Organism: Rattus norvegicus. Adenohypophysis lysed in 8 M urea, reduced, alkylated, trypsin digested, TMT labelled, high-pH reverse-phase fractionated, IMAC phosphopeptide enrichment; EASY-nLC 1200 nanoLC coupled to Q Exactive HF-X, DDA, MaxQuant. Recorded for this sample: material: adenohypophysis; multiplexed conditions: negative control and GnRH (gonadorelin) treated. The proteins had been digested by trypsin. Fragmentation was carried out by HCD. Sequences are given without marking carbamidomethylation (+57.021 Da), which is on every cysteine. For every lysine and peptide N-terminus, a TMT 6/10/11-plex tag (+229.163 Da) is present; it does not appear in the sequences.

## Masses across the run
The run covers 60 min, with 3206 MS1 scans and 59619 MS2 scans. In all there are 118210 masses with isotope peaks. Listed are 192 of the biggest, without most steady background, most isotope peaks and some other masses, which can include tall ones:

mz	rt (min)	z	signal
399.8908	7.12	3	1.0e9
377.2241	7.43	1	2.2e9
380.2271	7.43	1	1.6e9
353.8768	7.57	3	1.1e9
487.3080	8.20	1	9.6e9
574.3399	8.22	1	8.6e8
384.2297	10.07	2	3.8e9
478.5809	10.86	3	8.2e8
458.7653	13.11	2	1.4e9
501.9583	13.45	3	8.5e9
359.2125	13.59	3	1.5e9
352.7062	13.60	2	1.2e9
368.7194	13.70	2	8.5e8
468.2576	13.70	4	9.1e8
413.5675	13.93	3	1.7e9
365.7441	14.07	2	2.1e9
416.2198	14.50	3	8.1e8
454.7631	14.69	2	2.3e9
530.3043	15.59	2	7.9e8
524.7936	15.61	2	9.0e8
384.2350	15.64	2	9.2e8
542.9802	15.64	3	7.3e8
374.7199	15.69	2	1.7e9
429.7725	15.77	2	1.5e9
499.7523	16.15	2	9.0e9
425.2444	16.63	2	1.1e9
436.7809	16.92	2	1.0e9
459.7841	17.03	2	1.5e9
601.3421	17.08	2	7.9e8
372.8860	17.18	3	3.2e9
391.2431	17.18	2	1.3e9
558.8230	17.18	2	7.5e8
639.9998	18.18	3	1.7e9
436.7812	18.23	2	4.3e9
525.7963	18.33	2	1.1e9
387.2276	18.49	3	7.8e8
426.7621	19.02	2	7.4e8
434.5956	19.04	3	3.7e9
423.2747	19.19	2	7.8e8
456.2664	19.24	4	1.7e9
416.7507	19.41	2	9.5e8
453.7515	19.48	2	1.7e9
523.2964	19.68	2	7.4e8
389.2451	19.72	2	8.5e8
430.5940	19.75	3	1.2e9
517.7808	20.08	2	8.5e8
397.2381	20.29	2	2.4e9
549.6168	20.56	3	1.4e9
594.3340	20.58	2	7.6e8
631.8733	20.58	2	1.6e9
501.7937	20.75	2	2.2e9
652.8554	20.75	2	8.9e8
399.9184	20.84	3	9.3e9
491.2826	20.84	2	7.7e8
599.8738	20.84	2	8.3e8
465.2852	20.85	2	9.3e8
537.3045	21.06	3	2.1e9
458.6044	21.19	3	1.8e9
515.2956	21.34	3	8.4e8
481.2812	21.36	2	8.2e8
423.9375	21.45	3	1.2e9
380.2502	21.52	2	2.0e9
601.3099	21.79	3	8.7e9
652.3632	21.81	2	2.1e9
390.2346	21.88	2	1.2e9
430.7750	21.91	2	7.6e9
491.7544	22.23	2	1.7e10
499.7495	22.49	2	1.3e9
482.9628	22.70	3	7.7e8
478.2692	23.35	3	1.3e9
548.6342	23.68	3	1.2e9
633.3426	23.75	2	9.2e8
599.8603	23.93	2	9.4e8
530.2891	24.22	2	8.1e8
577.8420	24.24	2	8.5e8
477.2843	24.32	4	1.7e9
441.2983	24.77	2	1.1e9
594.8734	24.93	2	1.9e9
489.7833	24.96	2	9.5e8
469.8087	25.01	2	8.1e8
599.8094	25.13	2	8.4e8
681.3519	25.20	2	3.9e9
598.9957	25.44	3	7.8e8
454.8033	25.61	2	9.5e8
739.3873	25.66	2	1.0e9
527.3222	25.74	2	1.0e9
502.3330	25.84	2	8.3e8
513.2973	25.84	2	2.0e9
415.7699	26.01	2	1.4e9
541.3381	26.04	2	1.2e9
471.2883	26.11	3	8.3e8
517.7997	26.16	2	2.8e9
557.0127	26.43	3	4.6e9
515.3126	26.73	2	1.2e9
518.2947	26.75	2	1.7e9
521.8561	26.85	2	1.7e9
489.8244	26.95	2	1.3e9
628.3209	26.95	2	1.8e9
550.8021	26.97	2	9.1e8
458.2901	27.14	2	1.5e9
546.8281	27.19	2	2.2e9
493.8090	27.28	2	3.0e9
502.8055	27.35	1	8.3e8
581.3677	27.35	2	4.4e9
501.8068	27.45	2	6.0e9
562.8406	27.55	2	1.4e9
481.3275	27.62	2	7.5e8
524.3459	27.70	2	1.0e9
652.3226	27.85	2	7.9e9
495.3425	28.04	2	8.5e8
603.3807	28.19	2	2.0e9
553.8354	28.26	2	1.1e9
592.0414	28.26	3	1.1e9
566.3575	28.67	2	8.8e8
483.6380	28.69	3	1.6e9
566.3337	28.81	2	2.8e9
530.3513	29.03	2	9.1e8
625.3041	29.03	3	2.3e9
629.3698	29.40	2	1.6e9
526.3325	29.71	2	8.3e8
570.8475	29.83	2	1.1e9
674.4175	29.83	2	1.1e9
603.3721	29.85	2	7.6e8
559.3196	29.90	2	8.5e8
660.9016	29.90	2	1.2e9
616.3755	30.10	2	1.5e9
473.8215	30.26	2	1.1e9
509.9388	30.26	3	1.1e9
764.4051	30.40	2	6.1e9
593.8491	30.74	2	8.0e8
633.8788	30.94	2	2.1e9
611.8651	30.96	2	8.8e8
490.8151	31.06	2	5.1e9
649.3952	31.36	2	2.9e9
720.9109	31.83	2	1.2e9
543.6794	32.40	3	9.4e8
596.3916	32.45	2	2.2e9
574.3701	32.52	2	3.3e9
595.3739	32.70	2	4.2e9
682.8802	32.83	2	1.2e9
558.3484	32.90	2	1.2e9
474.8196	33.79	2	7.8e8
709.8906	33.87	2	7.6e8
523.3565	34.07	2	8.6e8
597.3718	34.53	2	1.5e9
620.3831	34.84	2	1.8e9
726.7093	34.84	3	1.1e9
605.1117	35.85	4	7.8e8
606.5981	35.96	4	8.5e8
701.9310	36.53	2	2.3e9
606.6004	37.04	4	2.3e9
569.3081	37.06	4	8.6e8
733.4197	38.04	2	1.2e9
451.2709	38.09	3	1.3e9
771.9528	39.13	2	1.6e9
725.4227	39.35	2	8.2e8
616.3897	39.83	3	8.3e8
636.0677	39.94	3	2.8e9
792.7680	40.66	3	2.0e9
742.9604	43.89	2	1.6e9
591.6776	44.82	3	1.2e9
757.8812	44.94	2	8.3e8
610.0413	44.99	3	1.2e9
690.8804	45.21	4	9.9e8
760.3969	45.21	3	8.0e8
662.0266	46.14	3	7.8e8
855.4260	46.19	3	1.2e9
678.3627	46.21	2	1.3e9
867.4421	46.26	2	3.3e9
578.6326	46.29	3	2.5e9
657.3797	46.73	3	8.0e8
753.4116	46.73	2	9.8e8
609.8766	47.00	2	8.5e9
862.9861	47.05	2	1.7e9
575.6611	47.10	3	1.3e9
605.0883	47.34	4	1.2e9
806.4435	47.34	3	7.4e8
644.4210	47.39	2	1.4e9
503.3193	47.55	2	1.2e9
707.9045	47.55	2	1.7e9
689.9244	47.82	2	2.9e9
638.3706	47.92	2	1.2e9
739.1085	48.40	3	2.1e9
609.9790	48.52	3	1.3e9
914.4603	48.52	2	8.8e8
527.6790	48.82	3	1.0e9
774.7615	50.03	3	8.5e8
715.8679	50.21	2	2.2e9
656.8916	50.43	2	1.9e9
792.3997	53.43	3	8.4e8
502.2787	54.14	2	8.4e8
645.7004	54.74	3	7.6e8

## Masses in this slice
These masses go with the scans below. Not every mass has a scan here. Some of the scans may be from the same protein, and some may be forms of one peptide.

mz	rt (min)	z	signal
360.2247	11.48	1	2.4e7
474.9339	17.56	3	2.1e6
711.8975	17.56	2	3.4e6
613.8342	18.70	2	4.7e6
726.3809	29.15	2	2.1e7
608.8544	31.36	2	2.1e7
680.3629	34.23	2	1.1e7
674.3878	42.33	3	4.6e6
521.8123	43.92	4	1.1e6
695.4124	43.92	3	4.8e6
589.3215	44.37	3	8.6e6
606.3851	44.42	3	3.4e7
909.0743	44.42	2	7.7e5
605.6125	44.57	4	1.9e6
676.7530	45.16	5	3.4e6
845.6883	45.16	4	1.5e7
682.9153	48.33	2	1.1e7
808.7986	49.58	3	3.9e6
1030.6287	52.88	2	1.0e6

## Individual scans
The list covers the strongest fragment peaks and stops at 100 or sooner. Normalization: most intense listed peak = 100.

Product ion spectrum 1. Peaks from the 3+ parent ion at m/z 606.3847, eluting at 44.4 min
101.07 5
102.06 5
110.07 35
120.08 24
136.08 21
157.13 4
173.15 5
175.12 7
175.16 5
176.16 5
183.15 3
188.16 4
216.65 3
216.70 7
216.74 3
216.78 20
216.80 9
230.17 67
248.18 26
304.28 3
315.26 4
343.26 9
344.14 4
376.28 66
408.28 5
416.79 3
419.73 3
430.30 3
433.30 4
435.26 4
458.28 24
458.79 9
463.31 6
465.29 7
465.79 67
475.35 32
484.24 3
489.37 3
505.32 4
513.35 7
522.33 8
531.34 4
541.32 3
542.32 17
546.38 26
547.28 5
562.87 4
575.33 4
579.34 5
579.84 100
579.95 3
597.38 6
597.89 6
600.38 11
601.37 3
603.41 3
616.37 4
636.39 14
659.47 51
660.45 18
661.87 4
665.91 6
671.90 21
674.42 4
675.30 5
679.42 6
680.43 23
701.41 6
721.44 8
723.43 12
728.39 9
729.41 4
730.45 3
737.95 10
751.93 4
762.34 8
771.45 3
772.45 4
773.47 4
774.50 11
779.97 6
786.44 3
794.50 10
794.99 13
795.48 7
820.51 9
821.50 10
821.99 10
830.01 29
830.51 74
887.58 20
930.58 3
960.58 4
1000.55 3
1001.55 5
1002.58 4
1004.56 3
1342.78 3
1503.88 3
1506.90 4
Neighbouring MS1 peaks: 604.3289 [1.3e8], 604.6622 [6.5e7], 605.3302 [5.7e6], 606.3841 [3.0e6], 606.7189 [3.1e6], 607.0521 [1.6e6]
Possible sequences:
  LDKDLDLAVK, 0.99
Source protein: Tetratricopeptide repeat protein 38 (Ttc38, D4ACL2)
Fragment ions:
- y1, 376.28
- y2, 475.35
- y3, 546.38
- y4, 659.47
- y5, 774.50
- y6, 887.58
- y8²⁺, 680.43
- y9²⁺, 737.95
- b1, 343.26
- b2, 458.28
- b3²⁺, 408.28
- b4, 930.58
- b4²⁺, 465.79
- b5²⁺, 522.33
- b6²⁺, 579.84
- b7²⁺, 636.39
- b8²⁺, 671.90
- b9²⁺, 721.44
- a1, 315.26
- precursor-H2O³⁺, 600.38
- int(DLD), 344.14
- int(DKDL), 701.41
- tag ion, 230.17

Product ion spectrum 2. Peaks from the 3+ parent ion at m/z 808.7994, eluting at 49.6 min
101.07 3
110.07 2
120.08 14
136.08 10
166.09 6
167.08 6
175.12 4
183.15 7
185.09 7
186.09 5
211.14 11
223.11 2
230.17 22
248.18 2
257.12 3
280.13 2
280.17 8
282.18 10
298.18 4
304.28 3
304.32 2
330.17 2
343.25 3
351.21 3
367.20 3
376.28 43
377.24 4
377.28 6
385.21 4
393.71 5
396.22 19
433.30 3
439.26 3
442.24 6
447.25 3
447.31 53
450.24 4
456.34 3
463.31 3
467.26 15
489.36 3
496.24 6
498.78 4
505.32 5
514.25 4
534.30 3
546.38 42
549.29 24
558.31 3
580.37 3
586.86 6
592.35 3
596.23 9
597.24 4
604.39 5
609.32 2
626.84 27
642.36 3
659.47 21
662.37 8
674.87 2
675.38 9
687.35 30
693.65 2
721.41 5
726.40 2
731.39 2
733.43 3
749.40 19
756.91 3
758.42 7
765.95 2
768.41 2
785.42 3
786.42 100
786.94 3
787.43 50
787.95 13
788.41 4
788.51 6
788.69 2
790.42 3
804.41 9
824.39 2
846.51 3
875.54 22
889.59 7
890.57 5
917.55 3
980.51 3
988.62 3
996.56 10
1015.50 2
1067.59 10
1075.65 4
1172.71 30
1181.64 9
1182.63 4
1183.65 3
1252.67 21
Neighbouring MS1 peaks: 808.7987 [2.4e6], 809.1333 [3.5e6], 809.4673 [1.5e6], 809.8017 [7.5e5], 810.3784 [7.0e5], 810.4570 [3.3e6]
Possible sequences:
  DVNEVPLANAPSISELVAK, 0.99
Source protein: Poly [ADP-ribose] polymerase (Parp4, A0A096MK99)
Fragment ions:
- y1, 376.28
- y2, 447.31
- y3, 546.38
- y4, 659.47
- y5, 788.51
- y6, 875.54
- y7, 988.62
- y8, 1075.65
- y9, 1172.71
- y9²⁺, 586.86
- b3, 558.31
- b4, 687.35
- b5, 786.42
- b7, 996.56
- b8, 1067.59
- b9, 1181.64
- b10, 1252.67
- b5-H2O, 768.41
- a5, 758.42
- int(PS-H2O), 167.08
- int(PL-CO), 183.15
- int(PS), 185.09
- int(AN), 186.09
- int(PL), 211.14
- int(ANA), 257.12
- int(PSI-H2O), 280.17
- int(PLA), 282.18
- int(PSI), 298.18
- int(ISE), 330.17
- int(PSIS), 385.21
- int(PLAN), 396.22
- int(PLANA), 467.26
- int(PSISE), 514.25
- tag ion, 230.17

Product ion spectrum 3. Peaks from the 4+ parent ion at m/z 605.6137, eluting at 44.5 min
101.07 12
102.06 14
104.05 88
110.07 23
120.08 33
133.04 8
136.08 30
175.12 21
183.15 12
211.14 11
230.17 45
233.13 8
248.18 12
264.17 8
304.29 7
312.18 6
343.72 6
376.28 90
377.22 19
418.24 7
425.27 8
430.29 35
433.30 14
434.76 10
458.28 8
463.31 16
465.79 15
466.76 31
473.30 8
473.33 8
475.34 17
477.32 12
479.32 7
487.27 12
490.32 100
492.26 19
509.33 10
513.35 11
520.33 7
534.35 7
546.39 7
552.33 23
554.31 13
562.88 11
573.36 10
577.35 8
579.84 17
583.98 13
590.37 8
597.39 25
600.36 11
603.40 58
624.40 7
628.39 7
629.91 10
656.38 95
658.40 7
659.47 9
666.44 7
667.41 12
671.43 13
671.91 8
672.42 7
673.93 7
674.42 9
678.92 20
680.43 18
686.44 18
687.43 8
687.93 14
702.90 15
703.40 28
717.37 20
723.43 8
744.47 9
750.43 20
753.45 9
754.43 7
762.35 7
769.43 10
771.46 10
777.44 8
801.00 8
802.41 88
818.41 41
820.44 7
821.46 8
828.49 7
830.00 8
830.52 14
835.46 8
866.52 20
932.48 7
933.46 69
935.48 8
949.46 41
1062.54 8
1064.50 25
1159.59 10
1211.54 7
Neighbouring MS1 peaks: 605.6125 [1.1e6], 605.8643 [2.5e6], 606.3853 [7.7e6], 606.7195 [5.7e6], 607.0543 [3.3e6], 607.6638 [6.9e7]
Possible sequences:
  KPELVVSYLPPGM[Oxidation]ASK, 0.98
Source protein: General transcription factor II-I (Gtf2i, Q5U2Y1)
Fragment ions:
- y1, 376.28
- y2, 463.31
- y3, 534.35
- y6, 835.46
- y6²⁺, 418.24
- y7²⁺, 466.76
- b5²⁺, 513.35
- b6²⁺, 562.88
- b8²⁺, 687.93
- b9²⁺, 744.47
- y6-CH4SO, 771.46
- y6-NH3, 818.41
- y7-CH4SO²⁺, 434.76
- b7-H2O²⁺, 597.39
- b8-H2O²⁺, 678.92
- E immonium, 102.06
- M immonium, 104.05
- Y immonium, 136.08
- tag ion, 230.17
Likely also present: SLPEPLMTYELHR/3 at m/z 605.66, with y1 175.12, y2 312.18, y3 425.27, b2 430.29, y4 554.31, b4 656.38, y5 717.37, b6 866.52, y7 949.46, y8 1062.54, y9 1159.59

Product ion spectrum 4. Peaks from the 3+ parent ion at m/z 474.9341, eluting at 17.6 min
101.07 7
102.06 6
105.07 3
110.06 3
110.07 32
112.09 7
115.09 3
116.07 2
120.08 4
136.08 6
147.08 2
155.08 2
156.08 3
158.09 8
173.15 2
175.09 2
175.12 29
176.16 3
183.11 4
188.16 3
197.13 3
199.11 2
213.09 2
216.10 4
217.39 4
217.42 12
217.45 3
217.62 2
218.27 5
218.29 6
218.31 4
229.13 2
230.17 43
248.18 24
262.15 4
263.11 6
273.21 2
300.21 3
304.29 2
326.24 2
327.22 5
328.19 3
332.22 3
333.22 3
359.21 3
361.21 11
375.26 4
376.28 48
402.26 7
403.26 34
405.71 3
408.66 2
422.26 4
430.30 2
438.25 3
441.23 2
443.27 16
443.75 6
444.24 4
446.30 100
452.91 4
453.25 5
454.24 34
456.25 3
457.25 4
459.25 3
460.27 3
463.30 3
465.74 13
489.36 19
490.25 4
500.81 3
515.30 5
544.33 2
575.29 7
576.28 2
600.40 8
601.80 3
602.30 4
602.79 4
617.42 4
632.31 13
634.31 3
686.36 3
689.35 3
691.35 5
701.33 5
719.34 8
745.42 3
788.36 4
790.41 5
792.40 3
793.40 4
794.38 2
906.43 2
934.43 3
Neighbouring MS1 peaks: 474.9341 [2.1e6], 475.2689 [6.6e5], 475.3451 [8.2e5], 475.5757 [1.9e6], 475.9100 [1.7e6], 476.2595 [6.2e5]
Possible sequences:
  ETDGSSQIK, 0.99
Source protein: General transcription factor II-I (Gtf2i, Q5U2Y1)
Fragment ions:
- y1, 376.28
- y2, 489.36
- y3, 617.42
- b1, 359.21
- b2, 460.27
- b3, 575.29
- b4, 632.31
- b5, 719.34
- b7, 934.43
- y3-NH3, 600.40
- b5-H2O, 701.33
- b6-H2O, 788.36
- a5, 691.35
- a7, 906.43
- Q immonium, 101.07
- E immonium, 102.06
- tag ion, 230.17

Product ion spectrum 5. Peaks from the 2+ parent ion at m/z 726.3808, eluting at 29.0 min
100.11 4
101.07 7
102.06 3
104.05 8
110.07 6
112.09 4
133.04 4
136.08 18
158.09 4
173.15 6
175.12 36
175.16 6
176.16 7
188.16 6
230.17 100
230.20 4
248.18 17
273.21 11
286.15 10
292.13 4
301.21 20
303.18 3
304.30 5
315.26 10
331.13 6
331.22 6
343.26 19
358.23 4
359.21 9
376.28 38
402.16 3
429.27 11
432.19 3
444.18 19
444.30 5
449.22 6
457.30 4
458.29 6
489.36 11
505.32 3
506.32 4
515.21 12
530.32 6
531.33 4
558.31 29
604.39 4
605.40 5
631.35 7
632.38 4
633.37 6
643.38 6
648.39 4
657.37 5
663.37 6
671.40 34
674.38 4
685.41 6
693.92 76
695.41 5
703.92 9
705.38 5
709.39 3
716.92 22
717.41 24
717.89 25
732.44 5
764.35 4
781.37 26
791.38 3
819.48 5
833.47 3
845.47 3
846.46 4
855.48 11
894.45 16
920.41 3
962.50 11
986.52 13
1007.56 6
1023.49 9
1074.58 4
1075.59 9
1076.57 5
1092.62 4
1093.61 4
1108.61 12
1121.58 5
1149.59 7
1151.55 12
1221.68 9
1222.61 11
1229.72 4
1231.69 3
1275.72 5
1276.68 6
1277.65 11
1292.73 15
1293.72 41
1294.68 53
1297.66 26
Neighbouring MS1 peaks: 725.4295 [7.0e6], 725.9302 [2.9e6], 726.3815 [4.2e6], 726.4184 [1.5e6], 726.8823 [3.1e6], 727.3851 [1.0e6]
Possible sequences:
  AQELPSMYQR, 0.99
Source protein: Prohibitin-2 (Phb2, Q5XIH7)
Fragment ions:
- y1, 175.12
- y2, 303.18
- y6, 781.37
- y7, 894.45
- y8, 1023.49
- y9, 1151.55
- b1, 301.21
- b2, 429.27
- b3, 558.31
- b4, 671.40
- b6, 855.48
- b7, 986.52
- b8, 1149.59
- b9, 1277.65
- y1-NH3, 158.09
- y2-NH3, 286.15
- y3-NH3, 449.22
- y6-NH3, 764.35
- a1, 273.21
- a3, 530.32
- Q immonium, 101.07
- E immonium, 102.06
- M immonium, 104.05
- R-NH3 immonium, 112.09
- Y immonium, 136.08
- tag ion, 230.17

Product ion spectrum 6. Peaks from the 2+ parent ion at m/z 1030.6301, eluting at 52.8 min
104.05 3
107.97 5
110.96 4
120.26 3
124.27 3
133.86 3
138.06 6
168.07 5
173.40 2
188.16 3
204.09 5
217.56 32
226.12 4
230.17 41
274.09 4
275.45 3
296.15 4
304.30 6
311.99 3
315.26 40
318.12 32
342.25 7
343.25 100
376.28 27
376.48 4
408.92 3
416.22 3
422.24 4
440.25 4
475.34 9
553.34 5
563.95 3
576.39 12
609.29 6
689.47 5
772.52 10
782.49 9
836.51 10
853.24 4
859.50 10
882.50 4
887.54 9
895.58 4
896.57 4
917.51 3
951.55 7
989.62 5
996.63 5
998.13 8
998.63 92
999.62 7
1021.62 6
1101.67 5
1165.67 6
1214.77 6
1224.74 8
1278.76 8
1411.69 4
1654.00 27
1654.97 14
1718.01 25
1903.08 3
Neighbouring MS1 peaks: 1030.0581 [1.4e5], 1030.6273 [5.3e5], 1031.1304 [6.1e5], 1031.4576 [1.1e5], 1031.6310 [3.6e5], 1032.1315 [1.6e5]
Possible sequences:
  IPAGTILTLDM[Oxidation]LTVK, 0.99
Source protein: N-acetylneuraminate-9-phosphate synthase (Nans, A0A8I6GKW3)
Fragment ions:
- y1, 376.28
- y2, 475.34
- y3, 576.39
- y4, 689.47
- y5, 836.51
- y6, 951.55
- y8, 1165.67
- y9, 1278.76
- y14, 1718.01
- y14²⁺, 859.50
- b1, 343.25
- b6, 782.49
- b7, 895.58
- b8, 996.63
- b10, 1224.74
- y5-CH4SO, 772.52
- y6-CH4SO, 887.54
- y8-CH4SO, 1101.67
- y14-CH4SO, 1654.00
- a1, 315.26
- precursor-CH4SO²⁺, 998.63
- precursor-H2O²⁺, 1021.62
- int(PAG), 226.12
- int(PAGTI), 440.25
- int(PAGTIL), 553.34
- M immonium, 104.05
- tag ion, 230.17

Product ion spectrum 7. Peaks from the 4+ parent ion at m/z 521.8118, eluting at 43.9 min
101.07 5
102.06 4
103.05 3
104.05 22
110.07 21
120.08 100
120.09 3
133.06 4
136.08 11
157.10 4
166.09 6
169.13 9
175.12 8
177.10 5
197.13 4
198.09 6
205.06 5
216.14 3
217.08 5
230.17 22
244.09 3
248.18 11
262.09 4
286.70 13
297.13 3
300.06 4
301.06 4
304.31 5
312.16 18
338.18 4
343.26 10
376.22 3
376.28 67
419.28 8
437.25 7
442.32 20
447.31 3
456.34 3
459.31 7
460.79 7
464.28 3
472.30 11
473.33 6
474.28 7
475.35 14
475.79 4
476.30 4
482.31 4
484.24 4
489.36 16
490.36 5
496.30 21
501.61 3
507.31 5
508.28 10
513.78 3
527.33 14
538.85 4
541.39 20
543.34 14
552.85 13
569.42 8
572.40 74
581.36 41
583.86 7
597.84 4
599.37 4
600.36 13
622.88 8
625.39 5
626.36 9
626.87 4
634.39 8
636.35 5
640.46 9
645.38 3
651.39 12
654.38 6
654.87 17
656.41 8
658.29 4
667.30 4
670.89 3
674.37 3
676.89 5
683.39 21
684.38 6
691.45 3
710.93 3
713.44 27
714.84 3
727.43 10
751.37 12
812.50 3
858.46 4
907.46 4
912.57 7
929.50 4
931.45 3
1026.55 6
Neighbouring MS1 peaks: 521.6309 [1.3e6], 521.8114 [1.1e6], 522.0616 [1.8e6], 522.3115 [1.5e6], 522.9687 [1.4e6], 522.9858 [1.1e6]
Possible sequences:
  KFGEAIGM[Oxidation]GFPVK, 0.99
Source protein: General transcription factor II-I (Gtf2i, Q5U2Y1)
Fragment ions:
- y1, 376.28
- y2, 475.35
- y3, 572.40
- y3²⁺, 286.70
- b4²⁺, 460.79
- b5²⁺, 496.30
- b6²⁺, 552.85
- b7²⁺, 581.36
- b8²⁺, 654.87
- b9²⁺, 683.39
- int(PV-CO), 169.13
- int(PV), 197.13
- int(GM[Oxidation]), 205.06
- int(GM[Oxidation]G), 262.09
- E immonium, 102.06
- M immonium, 104.05
- F immonium, 120.08
- tag ion, 230.17

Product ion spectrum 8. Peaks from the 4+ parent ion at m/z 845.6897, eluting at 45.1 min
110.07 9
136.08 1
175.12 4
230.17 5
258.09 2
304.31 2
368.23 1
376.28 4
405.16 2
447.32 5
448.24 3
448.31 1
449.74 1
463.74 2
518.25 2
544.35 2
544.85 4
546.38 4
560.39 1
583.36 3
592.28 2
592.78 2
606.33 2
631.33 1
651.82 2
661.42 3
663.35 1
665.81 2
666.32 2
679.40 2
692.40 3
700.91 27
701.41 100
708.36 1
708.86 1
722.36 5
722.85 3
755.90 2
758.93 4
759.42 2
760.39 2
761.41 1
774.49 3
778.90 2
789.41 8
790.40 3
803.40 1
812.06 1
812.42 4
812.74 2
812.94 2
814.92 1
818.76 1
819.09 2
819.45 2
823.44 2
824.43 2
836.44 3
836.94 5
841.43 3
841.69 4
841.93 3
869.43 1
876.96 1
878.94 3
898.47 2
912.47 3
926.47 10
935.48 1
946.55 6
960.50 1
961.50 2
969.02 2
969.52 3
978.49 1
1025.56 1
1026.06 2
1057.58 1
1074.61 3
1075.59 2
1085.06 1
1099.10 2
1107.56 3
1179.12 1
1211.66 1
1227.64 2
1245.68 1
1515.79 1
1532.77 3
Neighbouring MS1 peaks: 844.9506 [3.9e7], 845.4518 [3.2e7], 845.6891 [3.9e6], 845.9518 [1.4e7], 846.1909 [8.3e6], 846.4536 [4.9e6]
Possible sequences:
  W[Dioxidation]VGGQHPCFIIAEIGQNHQGDLDVAK, 0.90
Source protein: N-acetylneuraminate-9-phosphate synthase (Nans, A0A8I6GKW3)
Fragment ions:
- y1, 376.28
- y2, 447.32
- y3, 546.38
- y4, 661.42
- y5, 774.49
- y7, 946.55
- y8, 1074.61
- y9, 1211.66
- y9²⁺, 606.33
- y10²⁺, 663.35
- y12²⁺, 755.90
- y14²⁺, 876.96
- y15²⁺, 912.47
- y16²⁺, 969.02
- y17²⁺, 1025.56
- y18²⁺, 1099.10
- y19²⁺, 1179.12
- y20²⁺, 1227.64
- y20³⁺, 818.76
- b1, 448.24
- b5, 789.41
- b6, 926.47
- b6²⁺, 463.74
- b8²⁺, 592.28
- b9²⁺, 665.81
- b10²⁺, 722.36
- b11²⁺, 778.90
- b13²⁺, 878.94
- b14²⁺, 935.48
- b17²⁺, 1085.06
- b19³⁺, 812.06
- b21³⁺, 869.43
- b24³⁺, 978.49
- y8-NH3, 1057.58
- y16-NH3²⁺, 960.50
- a6, 898.47
- precursor-NH3⁴⁺, 841.43
- int(PCF), 405.16
- int(PCFI), 518.25
- int(PCFII), 631.33
- H immonium, 110.07
- tag ion, 230.17
- b8²⁺ iso1, 592.78
- b9²⁺ iso1, 666.32
- y20³⁺ iso1, 819.09
- precursor-NH3⁴⁺ iso1, 841.69
- precursor-NH3⁴⁺ iso2, 841.93
- y16²⁺ iso1, 969.52
- y17²⁺ iso1, 1026.06

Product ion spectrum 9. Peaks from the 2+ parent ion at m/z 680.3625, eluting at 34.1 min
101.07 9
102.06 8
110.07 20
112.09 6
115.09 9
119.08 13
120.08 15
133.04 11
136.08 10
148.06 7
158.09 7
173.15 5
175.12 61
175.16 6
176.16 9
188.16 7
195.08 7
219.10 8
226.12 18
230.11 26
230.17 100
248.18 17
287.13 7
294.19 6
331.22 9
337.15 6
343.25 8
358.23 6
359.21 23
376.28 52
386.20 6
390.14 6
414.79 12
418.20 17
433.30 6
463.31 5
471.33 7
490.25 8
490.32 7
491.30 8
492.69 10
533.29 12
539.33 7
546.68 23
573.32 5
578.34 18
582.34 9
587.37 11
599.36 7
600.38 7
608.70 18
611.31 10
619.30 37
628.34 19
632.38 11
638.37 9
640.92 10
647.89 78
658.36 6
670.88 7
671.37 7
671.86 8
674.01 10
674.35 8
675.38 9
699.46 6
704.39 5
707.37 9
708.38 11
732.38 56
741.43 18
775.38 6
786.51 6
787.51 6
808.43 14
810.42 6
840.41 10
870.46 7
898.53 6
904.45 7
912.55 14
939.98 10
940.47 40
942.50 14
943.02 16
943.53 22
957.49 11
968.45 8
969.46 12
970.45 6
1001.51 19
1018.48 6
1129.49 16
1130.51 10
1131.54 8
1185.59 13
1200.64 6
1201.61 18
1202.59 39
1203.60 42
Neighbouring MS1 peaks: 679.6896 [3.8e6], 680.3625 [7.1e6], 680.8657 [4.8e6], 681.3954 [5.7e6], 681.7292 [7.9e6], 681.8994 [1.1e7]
Possible sequences:
  EMEIPQVER, 0.99
Source protein: Major facilitator superfamily domain-containing protein 6 (Mfsd6, A6INV8)
Fragment ions:
- y1, 175.12
- y5, 628.34
- y6, 741.43
- y7, 870.46
- y8, 1001.51
- b1, 359.21
- b2, 490.25
- b3, 619.30
- b4, 732.38
- b6, 957.49
- y1-NH3, 158.09
- y2-NH3, 287.13
- y3-NH3, 386.20
- b6-NH3, 940.47
- a1, 331.22
- a4, 704.39
- Q immonium, 101.07
- E immonium, 102.06
- R-NH3 immonium, 112.09
- tag ion, 230.17

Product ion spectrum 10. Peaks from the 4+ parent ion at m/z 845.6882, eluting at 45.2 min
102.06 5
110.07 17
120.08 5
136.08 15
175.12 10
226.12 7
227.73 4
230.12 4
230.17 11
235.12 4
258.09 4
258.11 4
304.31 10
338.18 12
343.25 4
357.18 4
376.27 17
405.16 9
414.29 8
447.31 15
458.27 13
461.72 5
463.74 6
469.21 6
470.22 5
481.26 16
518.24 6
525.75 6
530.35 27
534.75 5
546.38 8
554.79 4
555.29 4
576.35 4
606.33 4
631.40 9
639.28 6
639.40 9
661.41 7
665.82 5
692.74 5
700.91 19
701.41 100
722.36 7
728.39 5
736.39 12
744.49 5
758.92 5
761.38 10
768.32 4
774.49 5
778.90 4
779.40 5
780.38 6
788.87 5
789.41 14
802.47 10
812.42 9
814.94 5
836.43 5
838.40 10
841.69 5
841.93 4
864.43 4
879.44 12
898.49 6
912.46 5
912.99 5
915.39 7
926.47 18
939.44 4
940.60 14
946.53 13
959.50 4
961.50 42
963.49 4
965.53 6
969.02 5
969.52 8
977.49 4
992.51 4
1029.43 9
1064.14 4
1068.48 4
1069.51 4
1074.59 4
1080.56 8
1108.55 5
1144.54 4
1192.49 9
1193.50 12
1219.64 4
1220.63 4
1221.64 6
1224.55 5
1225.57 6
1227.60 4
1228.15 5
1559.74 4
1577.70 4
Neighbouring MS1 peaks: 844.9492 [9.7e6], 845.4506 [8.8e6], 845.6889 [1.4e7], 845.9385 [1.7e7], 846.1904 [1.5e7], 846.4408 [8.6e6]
The same precursor as scan 8 and at about the same time. Recurring here: scan 8's y3, y4, y5, y7, y8, y9²⁺, y15²⁺ and y16²⁺.
Possible sequences:
  W[Dioxidation]VGGQHPCFIIAEIGQNHQGDLDVAK, 0.85
Source protein: N-acetylneuraminate-9-phosphate synthase (Nans, A0A8I6GKW3)
Fragment ions:
- y1, 376.27
- y2, 447.31
- y3, 546.38
- y4, 661.41
- y5, 774.49
- y7, 946.53
- y8, 1074.59
- y9²⁺, 606.33
- y13²⁺, 812.42
- y15²⁺, 912.46
- y16²⁺, 969.02
- y21³⁺, 864.43
- b5, 789.41
- b6, 926.47
- b6²⁺, 463.74
- b9²⁺, 665.82
- b10²⁺, 722.36
- b11²⁺, 778.90
- int(PCF), 405.16
- int(PCFI), 518.24
- E immonium, 102.06
- H immonium, 110.07
- F immonium, 120.08
- tag ion, 230.17
- y16²⁺ iso1, 969.52

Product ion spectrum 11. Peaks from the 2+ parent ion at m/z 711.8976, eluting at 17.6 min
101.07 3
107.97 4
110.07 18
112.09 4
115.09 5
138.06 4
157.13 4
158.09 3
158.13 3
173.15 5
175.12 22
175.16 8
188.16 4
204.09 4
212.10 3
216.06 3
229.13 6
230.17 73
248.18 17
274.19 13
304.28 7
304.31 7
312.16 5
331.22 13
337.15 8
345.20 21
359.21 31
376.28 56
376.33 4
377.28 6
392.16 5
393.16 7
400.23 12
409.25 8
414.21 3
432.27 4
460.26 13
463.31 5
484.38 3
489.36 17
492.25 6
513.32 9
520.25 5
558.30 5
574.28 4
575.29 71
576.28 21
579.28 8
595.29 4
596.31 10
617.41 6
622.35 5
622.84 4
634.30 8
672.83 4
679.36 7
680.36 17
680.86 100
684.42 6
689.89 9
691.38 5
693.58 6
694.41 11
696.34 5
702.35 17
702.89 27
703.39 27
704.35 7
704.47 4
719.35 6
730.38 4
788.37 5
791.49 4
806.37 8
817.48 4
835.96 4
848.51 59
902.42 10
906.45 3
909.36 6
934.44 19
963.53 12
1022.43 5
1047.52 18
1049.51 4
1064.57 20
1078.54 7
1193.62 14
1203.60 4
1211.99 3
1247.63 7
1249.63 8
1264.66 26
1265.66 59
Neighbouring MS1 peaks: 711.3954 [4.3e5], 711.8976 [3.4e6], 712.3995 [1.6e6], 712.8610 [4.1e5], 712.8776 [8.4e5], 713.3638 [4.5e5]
Same neutral mass as scan 4, in a different charge state and at about the same time. Recurring here: scan 4's b1, b2, b3, b7, y1 and y2.
Possible sequences:
  ETDGSSQIK, 0.99
Source protein: General transcription factor II-I (Gtf2i, Q5U2Y1)
Fragment ions:
- y1, 376.28
- y2, 489.36
- y6, 848.51
- y7, 963.53
- y8, 1064.57
- b1, 359.21
- b2, 460.26
- b3, 575.29
- b6, 806.37
- b7, 934.44
- b8, 1047.52
- b6-H2O, 788.37
- a1, 331.22
- a2, 432.27
- precursor-H2O²⁺, 702.89
- precursor-NH3²⁺, 703.39
- Q immonium, 101.07
- tag ion, 230.17

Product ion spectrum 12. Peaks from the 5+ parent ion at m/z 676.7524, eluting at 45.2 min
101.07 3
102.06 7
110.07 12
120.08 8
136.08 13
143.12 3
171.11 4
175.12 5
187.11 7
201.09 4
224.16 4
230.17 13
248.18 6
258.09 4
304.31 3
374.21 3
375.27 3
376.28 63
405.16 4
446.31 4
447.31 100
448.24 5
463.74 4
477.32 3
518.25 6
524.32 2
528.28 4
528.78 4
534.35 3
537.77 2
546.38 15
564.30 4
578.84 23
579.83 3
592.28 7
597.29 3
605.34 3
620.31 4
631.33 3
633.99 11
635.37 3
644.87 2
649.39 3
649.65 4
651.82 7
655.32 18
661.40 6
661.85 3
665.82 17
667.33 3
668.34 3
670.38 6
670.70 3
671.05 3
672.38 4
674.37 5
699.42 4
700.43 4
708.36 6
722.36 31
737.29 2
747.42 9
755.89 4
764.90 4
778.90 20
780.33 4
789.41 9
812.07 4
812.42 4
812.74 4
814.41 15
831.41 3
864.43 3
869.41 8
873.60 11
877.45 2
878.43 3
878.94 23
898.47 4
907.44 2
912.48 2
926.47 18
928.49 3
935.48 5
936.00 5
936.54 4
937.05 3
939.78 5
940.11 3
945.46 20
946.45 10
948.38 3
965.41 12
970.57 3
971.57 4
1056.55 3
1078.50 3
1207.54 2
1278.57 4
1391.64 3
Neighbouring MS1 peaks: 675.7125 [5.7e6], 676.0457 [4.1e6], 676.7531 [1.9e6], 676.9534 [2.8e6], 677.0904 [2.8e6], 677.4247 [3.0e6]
The same neutral mass as scan 10, at another charge and at about the same time. The peaks in common include scan 10's b6²⁺, b9²⁺, b10²⁺, b11²⁺, y1, y2, y3 and y15²⁺.
Possible sequences:
  W[Dioxidation]VGGQHPCFIIAEIGQNHQGDLDVAK, 0.90
Source protein: N-acetylneuraminate-9-phosphate synthase (Nans, A0A8I6GKW3)
Fragment ions:
- y1, 376.28
- y2, 447.31
- y2²⁺, 224.16
- y3, 546.38
- y12²⁺, 755.89
- y15²⁺, 912.48
- b1, 448.24
- b5, 789.41
- b6, 926.47
- b6²⁺, 463.74
- b8²⁺, 592.28
- b9²⁺, 665.82
- b10²⁺, 722.36
- b11²⁺, 778.90
- b12²⁺, 814.41
- b13²⁺, 878.94
- b14²⁺, 935.48
- b19³⁺, 812.07
- b23³⁺, 945.46
- a6, 898.47
- int(IG-CO), 143.12
- int(IG), 171.11
- int(AE), 201.09
- int(PC), 258.09
- int(PCF), 405.16
- int(PCFI), 518.25
- int(PCFII), 631.33
- Q immonium, 101.07
- E immonium, 102.06
- H immonium, 110.07
- F immonium, 120.08
- tag ion, 230.17

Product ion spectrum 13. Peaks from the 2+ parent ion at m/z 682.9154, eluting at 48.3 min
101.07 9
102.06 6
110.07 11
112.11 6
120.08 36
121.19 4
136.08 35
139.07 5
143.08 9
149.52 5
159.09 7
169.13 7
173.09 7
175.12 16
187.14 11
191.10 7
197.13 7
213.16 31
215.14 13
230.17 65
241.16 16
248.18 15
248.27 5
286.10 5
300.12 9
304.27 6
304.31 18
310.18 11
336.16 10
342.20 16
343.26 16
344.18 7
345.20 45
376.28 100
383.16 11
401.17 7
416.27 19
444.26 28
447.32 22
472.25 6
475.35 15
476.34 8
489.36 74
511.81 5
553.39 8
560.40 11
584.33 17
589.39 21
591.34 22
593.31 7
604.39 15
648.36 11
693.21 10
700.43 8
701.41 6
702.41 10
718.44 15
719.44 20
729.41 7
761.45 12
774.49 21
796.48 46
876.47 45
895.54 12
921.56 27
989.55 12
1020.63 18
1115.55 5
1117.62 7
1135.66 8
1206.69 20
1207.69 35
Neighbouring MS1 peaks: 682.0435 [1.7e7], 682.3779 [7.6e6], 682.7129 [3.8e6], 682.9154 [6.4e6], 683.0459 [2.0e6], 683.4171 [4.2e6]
Possible sequences:
  DVFGLDLK, 0.99
Source protein: ATP-dependent RNA helicase (Ddx10, D3ZBY5)
Fragment ions:
- y1, 376.28
- y2, 489.36
- y3, 604.39
- y5, 774.49
- y6, 921.56
- y7, 1020.63
- b1, 345.20
- b2, 444.26
- b3, 591.34
- b4, 648.36
- b5, 761.45
- b6, 876.47
- b7, 989.55
- a2, 416.27
- int(LDL), 342.20
- F immonium, 120.08
- tag ion, 230.17

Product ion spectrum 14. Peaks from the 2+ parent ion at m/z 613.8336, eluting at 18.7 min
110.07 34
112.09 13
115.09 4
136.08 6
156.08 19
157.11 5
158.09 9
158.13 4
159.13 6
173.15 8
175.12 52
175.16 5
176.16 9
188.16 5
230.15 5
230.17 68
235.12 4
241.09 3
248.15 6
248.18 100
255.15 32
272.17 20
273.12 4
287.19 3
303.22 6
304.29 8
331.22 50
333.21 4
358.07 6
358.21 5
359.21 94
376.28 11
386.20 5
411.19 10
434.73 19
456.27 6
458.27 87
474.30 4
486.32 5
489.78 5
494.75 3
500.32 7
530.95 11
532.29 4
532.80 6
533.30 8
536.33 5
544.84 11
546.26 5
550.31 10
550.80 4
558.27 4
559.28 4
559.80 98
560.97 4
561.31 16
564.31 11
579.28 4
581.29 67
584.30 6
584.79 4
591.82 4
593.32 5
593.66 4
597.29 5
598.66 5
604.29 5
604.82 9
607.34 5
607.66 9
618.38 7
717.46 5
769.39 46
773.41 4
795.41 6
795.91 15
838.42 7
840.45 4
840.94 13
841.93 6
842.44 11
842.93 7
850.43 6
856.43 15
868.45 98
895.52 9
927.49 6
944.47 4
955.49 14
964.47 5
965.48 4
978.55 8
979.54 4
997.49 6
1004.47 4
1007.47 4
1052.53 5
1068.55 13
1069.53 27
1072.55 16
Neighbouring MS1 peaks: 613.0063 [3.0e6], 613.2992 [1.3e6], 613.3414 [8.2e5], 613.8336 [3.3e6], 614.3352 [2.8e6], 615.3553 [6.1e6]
Possible sequences:
  EPPTDSVPR, 0.95
Source protein: ATP-dependent RNA helicase (Ddx10, D3ZBY5)
Fragment ions:
- y1, 175.12
- y2, 272.17
- y4, 458.27
- y7²⁺, 386.20
- y8, 868.45
- y8²⁺, 434.73
- b1, 359.21
- b2, 456.27
- b5, 769.39
- b6, 856.43
- b7, 955.49
- y1-H2O, 157.11
- y1-NH3, 158.09
- y2-NH3, 255.15
- y8-H2O, 850.43
- b6-H2O, 838.42
- a1, 331.22
- a7, 927.49
- int(PPTD), 411.19
- int(PPTDSV), 597.29
- R-NH3 immonium, 112.09
- tag ion, 230.17

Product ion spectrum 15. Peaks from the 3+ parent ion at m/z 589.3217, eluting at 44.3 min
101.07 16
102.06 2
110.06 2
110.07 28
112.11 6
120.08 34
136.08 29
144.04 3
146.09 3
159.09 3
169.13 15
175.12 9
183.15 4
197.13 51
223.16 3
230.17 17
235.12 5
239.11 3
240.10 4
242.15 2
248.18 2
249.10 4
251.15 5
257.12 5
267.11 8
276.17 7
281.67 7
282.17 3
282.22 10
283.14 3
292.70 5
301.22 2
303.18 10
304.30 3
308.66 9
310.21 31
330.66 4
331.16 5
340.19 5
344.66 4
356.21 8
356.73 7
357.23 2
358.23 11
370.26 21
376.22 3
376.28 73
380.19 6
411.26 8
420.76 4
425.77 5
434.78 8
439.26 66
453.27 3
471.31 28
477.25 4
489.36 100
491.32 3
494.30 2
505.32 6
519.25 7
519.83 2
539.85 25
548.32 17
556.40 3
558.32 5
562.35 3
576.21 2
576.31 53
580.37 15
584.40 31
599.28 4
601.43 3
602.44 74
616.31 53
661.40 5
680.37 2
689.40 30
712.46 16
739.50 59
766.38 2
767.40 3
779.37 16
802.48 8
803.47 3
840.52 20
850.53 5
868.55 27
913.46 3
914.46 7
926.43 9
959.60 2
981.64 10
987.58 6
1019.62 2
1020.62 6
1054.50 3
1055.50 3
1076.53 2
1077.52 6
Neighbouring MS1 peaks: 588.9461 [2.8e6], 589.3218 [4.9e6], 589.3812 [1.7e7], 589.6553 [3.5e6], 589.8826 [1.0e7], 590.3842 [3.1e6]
Possible sequences:
  QLLQQFYPSEQR, 0.99
Source protein: Acyl-CoA synthetase family member 3 (Acsf3, D3ZUX7)
Fragment ions:
- y1, 175.12
- y2, 303.18
- y4, 519.25
- y5, 616.31
- y5²⁺, 308.66
- y6, 779.37
- y7, 926.43
- y8, 1054.50
- b1, 358.23
- b2, 471.31
- b3, 584.40
- b4, 712.46
- b5, 840.52
- b6, 987.58
- y5-NH3, 599.28
- a3, 556.40
- Q immonium, 101.07
- E immonium, 102.06
- F immonium, 120.08
- Y immonium, 136.08
- tag ion, 230.17
- y8 iso1, 1055.50

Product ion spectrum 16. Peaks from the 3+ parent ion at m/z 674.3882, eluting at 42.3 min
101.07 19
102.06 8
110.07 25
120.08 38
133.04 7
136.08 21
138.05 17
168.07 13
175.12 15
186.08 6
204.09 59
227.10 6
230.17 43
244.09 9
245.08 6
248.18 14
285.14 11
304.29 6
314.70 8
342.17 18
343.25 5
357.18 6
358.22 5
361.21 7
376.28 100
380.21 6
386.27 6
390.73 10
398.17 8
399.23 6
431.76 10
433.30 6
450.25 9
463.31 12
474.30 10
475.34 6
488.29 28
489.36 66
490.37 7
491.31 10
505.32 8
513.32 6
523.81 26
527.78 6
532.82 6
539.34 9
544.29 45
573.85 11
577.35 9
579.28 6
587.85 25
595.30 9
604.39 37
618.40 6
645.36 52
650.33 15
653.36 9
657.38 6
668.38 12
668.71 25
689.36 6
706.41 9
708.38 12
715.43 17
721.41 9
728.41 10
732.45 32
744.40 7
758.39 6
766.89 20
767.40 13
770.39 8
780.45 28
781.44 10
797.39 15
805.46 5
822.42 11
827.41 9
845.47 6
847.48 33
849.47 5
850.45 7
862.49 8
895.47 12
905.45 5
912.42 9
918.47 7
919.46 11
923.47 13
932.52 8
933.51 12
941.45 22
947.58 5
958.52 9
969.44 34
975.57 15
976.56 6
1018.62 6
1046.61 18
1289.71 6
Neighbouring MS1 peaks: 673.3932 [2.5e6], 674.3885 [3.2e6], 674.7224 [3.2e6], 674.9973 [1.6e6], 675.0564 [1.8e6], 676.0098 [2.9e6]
Possible sequences:
  RLESFLAQDQDLK, 0.99
Source protein: ATP-dependent RNA helicase (Ddx10, D3ZBY5)
Fragment ions:
- y1, 376.28
- y2, 489.36
- y3, 604.39
- y4, 732.45
- y5, 847.48
- b1, 386.27
- b3²⁺, 314.70
- b4, 715.43
- b4²⁺, 358.22
- b5, 862.49
- b5²⁺, 431.76
- b6, 975.57
- b6²⁺, 488.29
- b7, 1046.61
- b7²⁺, 523.81
- b8²⁺, 587.85
- b9, 1289.71
- b9²⁺, 645.36
- b11²⁺, 766.89
- y6-NH3, 958.52
- b5-NH3, 845.47
- b11-NH3²⁺, 758.39
- a6, 947.58
- a7, 1018.62
- precursor-H2O³⁺, 668.38
- precursor-NH3³⁺, 668.71
- int(QD), 244.09
- int(QDL), 357.18
- Q immonium, 101.07
- E immonium, 102.06
- F immonium, 120.08
- tag ion, 230.17

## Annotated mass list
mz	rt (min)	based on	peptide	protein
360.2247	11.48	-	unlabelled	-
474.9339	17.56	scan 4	ETDGSSQIK	Gtf2i
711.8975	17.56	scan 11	ETDGSSQIK	Gtf2i
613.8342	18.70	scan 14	EPPTDSVPR	Ddx10
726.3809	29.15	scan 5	AQELPSMYQR	Phb2
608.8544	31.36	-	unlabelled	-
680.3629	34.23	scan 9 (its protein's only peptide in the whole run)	EMEIPQVER	Mfsd6 (rests on one peptide)
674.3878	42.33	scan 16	RLESFLAQDQDLK	Ddx10
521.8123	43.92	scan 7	KFGEAIGM[Oxidation]GFPVK	Gtf2i
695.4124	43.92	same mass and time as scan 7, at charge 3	KFGEAIGM[Oxidation]GFPVK	Gtf2i
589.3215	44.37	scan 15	QLLQQFYPSEQR	Acsf3
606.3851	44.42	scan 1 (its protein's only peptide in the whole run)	LDKDLDLAVK	Ttc38 (rests on one peptide)
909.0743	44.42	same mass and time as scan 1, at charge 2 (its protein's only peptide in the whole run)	LDKDLDLAVK	Ttc38 (rests on one peptide)
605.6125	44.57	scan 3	KPELVVSYLPPGM[Oxidation]ASK	Gtf2i
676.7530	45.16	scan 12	W[Dioxidation]VGGQHPCFIIAEIGQNHQGDLDVAK	Nans
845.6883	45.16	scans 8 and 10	W[Dioxidation]VGGQHPCFIIAEIGQNHQGDLDVAK	Nans
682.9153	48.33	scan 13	DVFGLDLK	Ddx10
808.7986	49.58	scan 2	DVNEVPLANAPSISELVAK	Parp4
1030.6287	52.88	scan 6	IPAGTILTLDM[Oxidation]LTVK	Nans

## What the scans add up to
- Scans 3, 4, 7 and 11: 3 peptides of General transcription factor II-I (Gtf2i, Q5U2Y1). These scans cover residues 626-641, 860-872 and 964-972 of its 979 residues.
- Scans 6, 8, 10 and 12: 2 peptides of N-acetylneuraminate-9-phosphate synthase (Nans, A0A8I6GKW3). These scans cover residues 12-37 and 301-315 of its 363 residues.
- Scans 13, 14 and 16: 3 peptides of ATP-dependent RNA helicase (Ddx10, D3ZBY5). These scans cover residues 464-476, 610-618 and 654-661 of its 884 residues.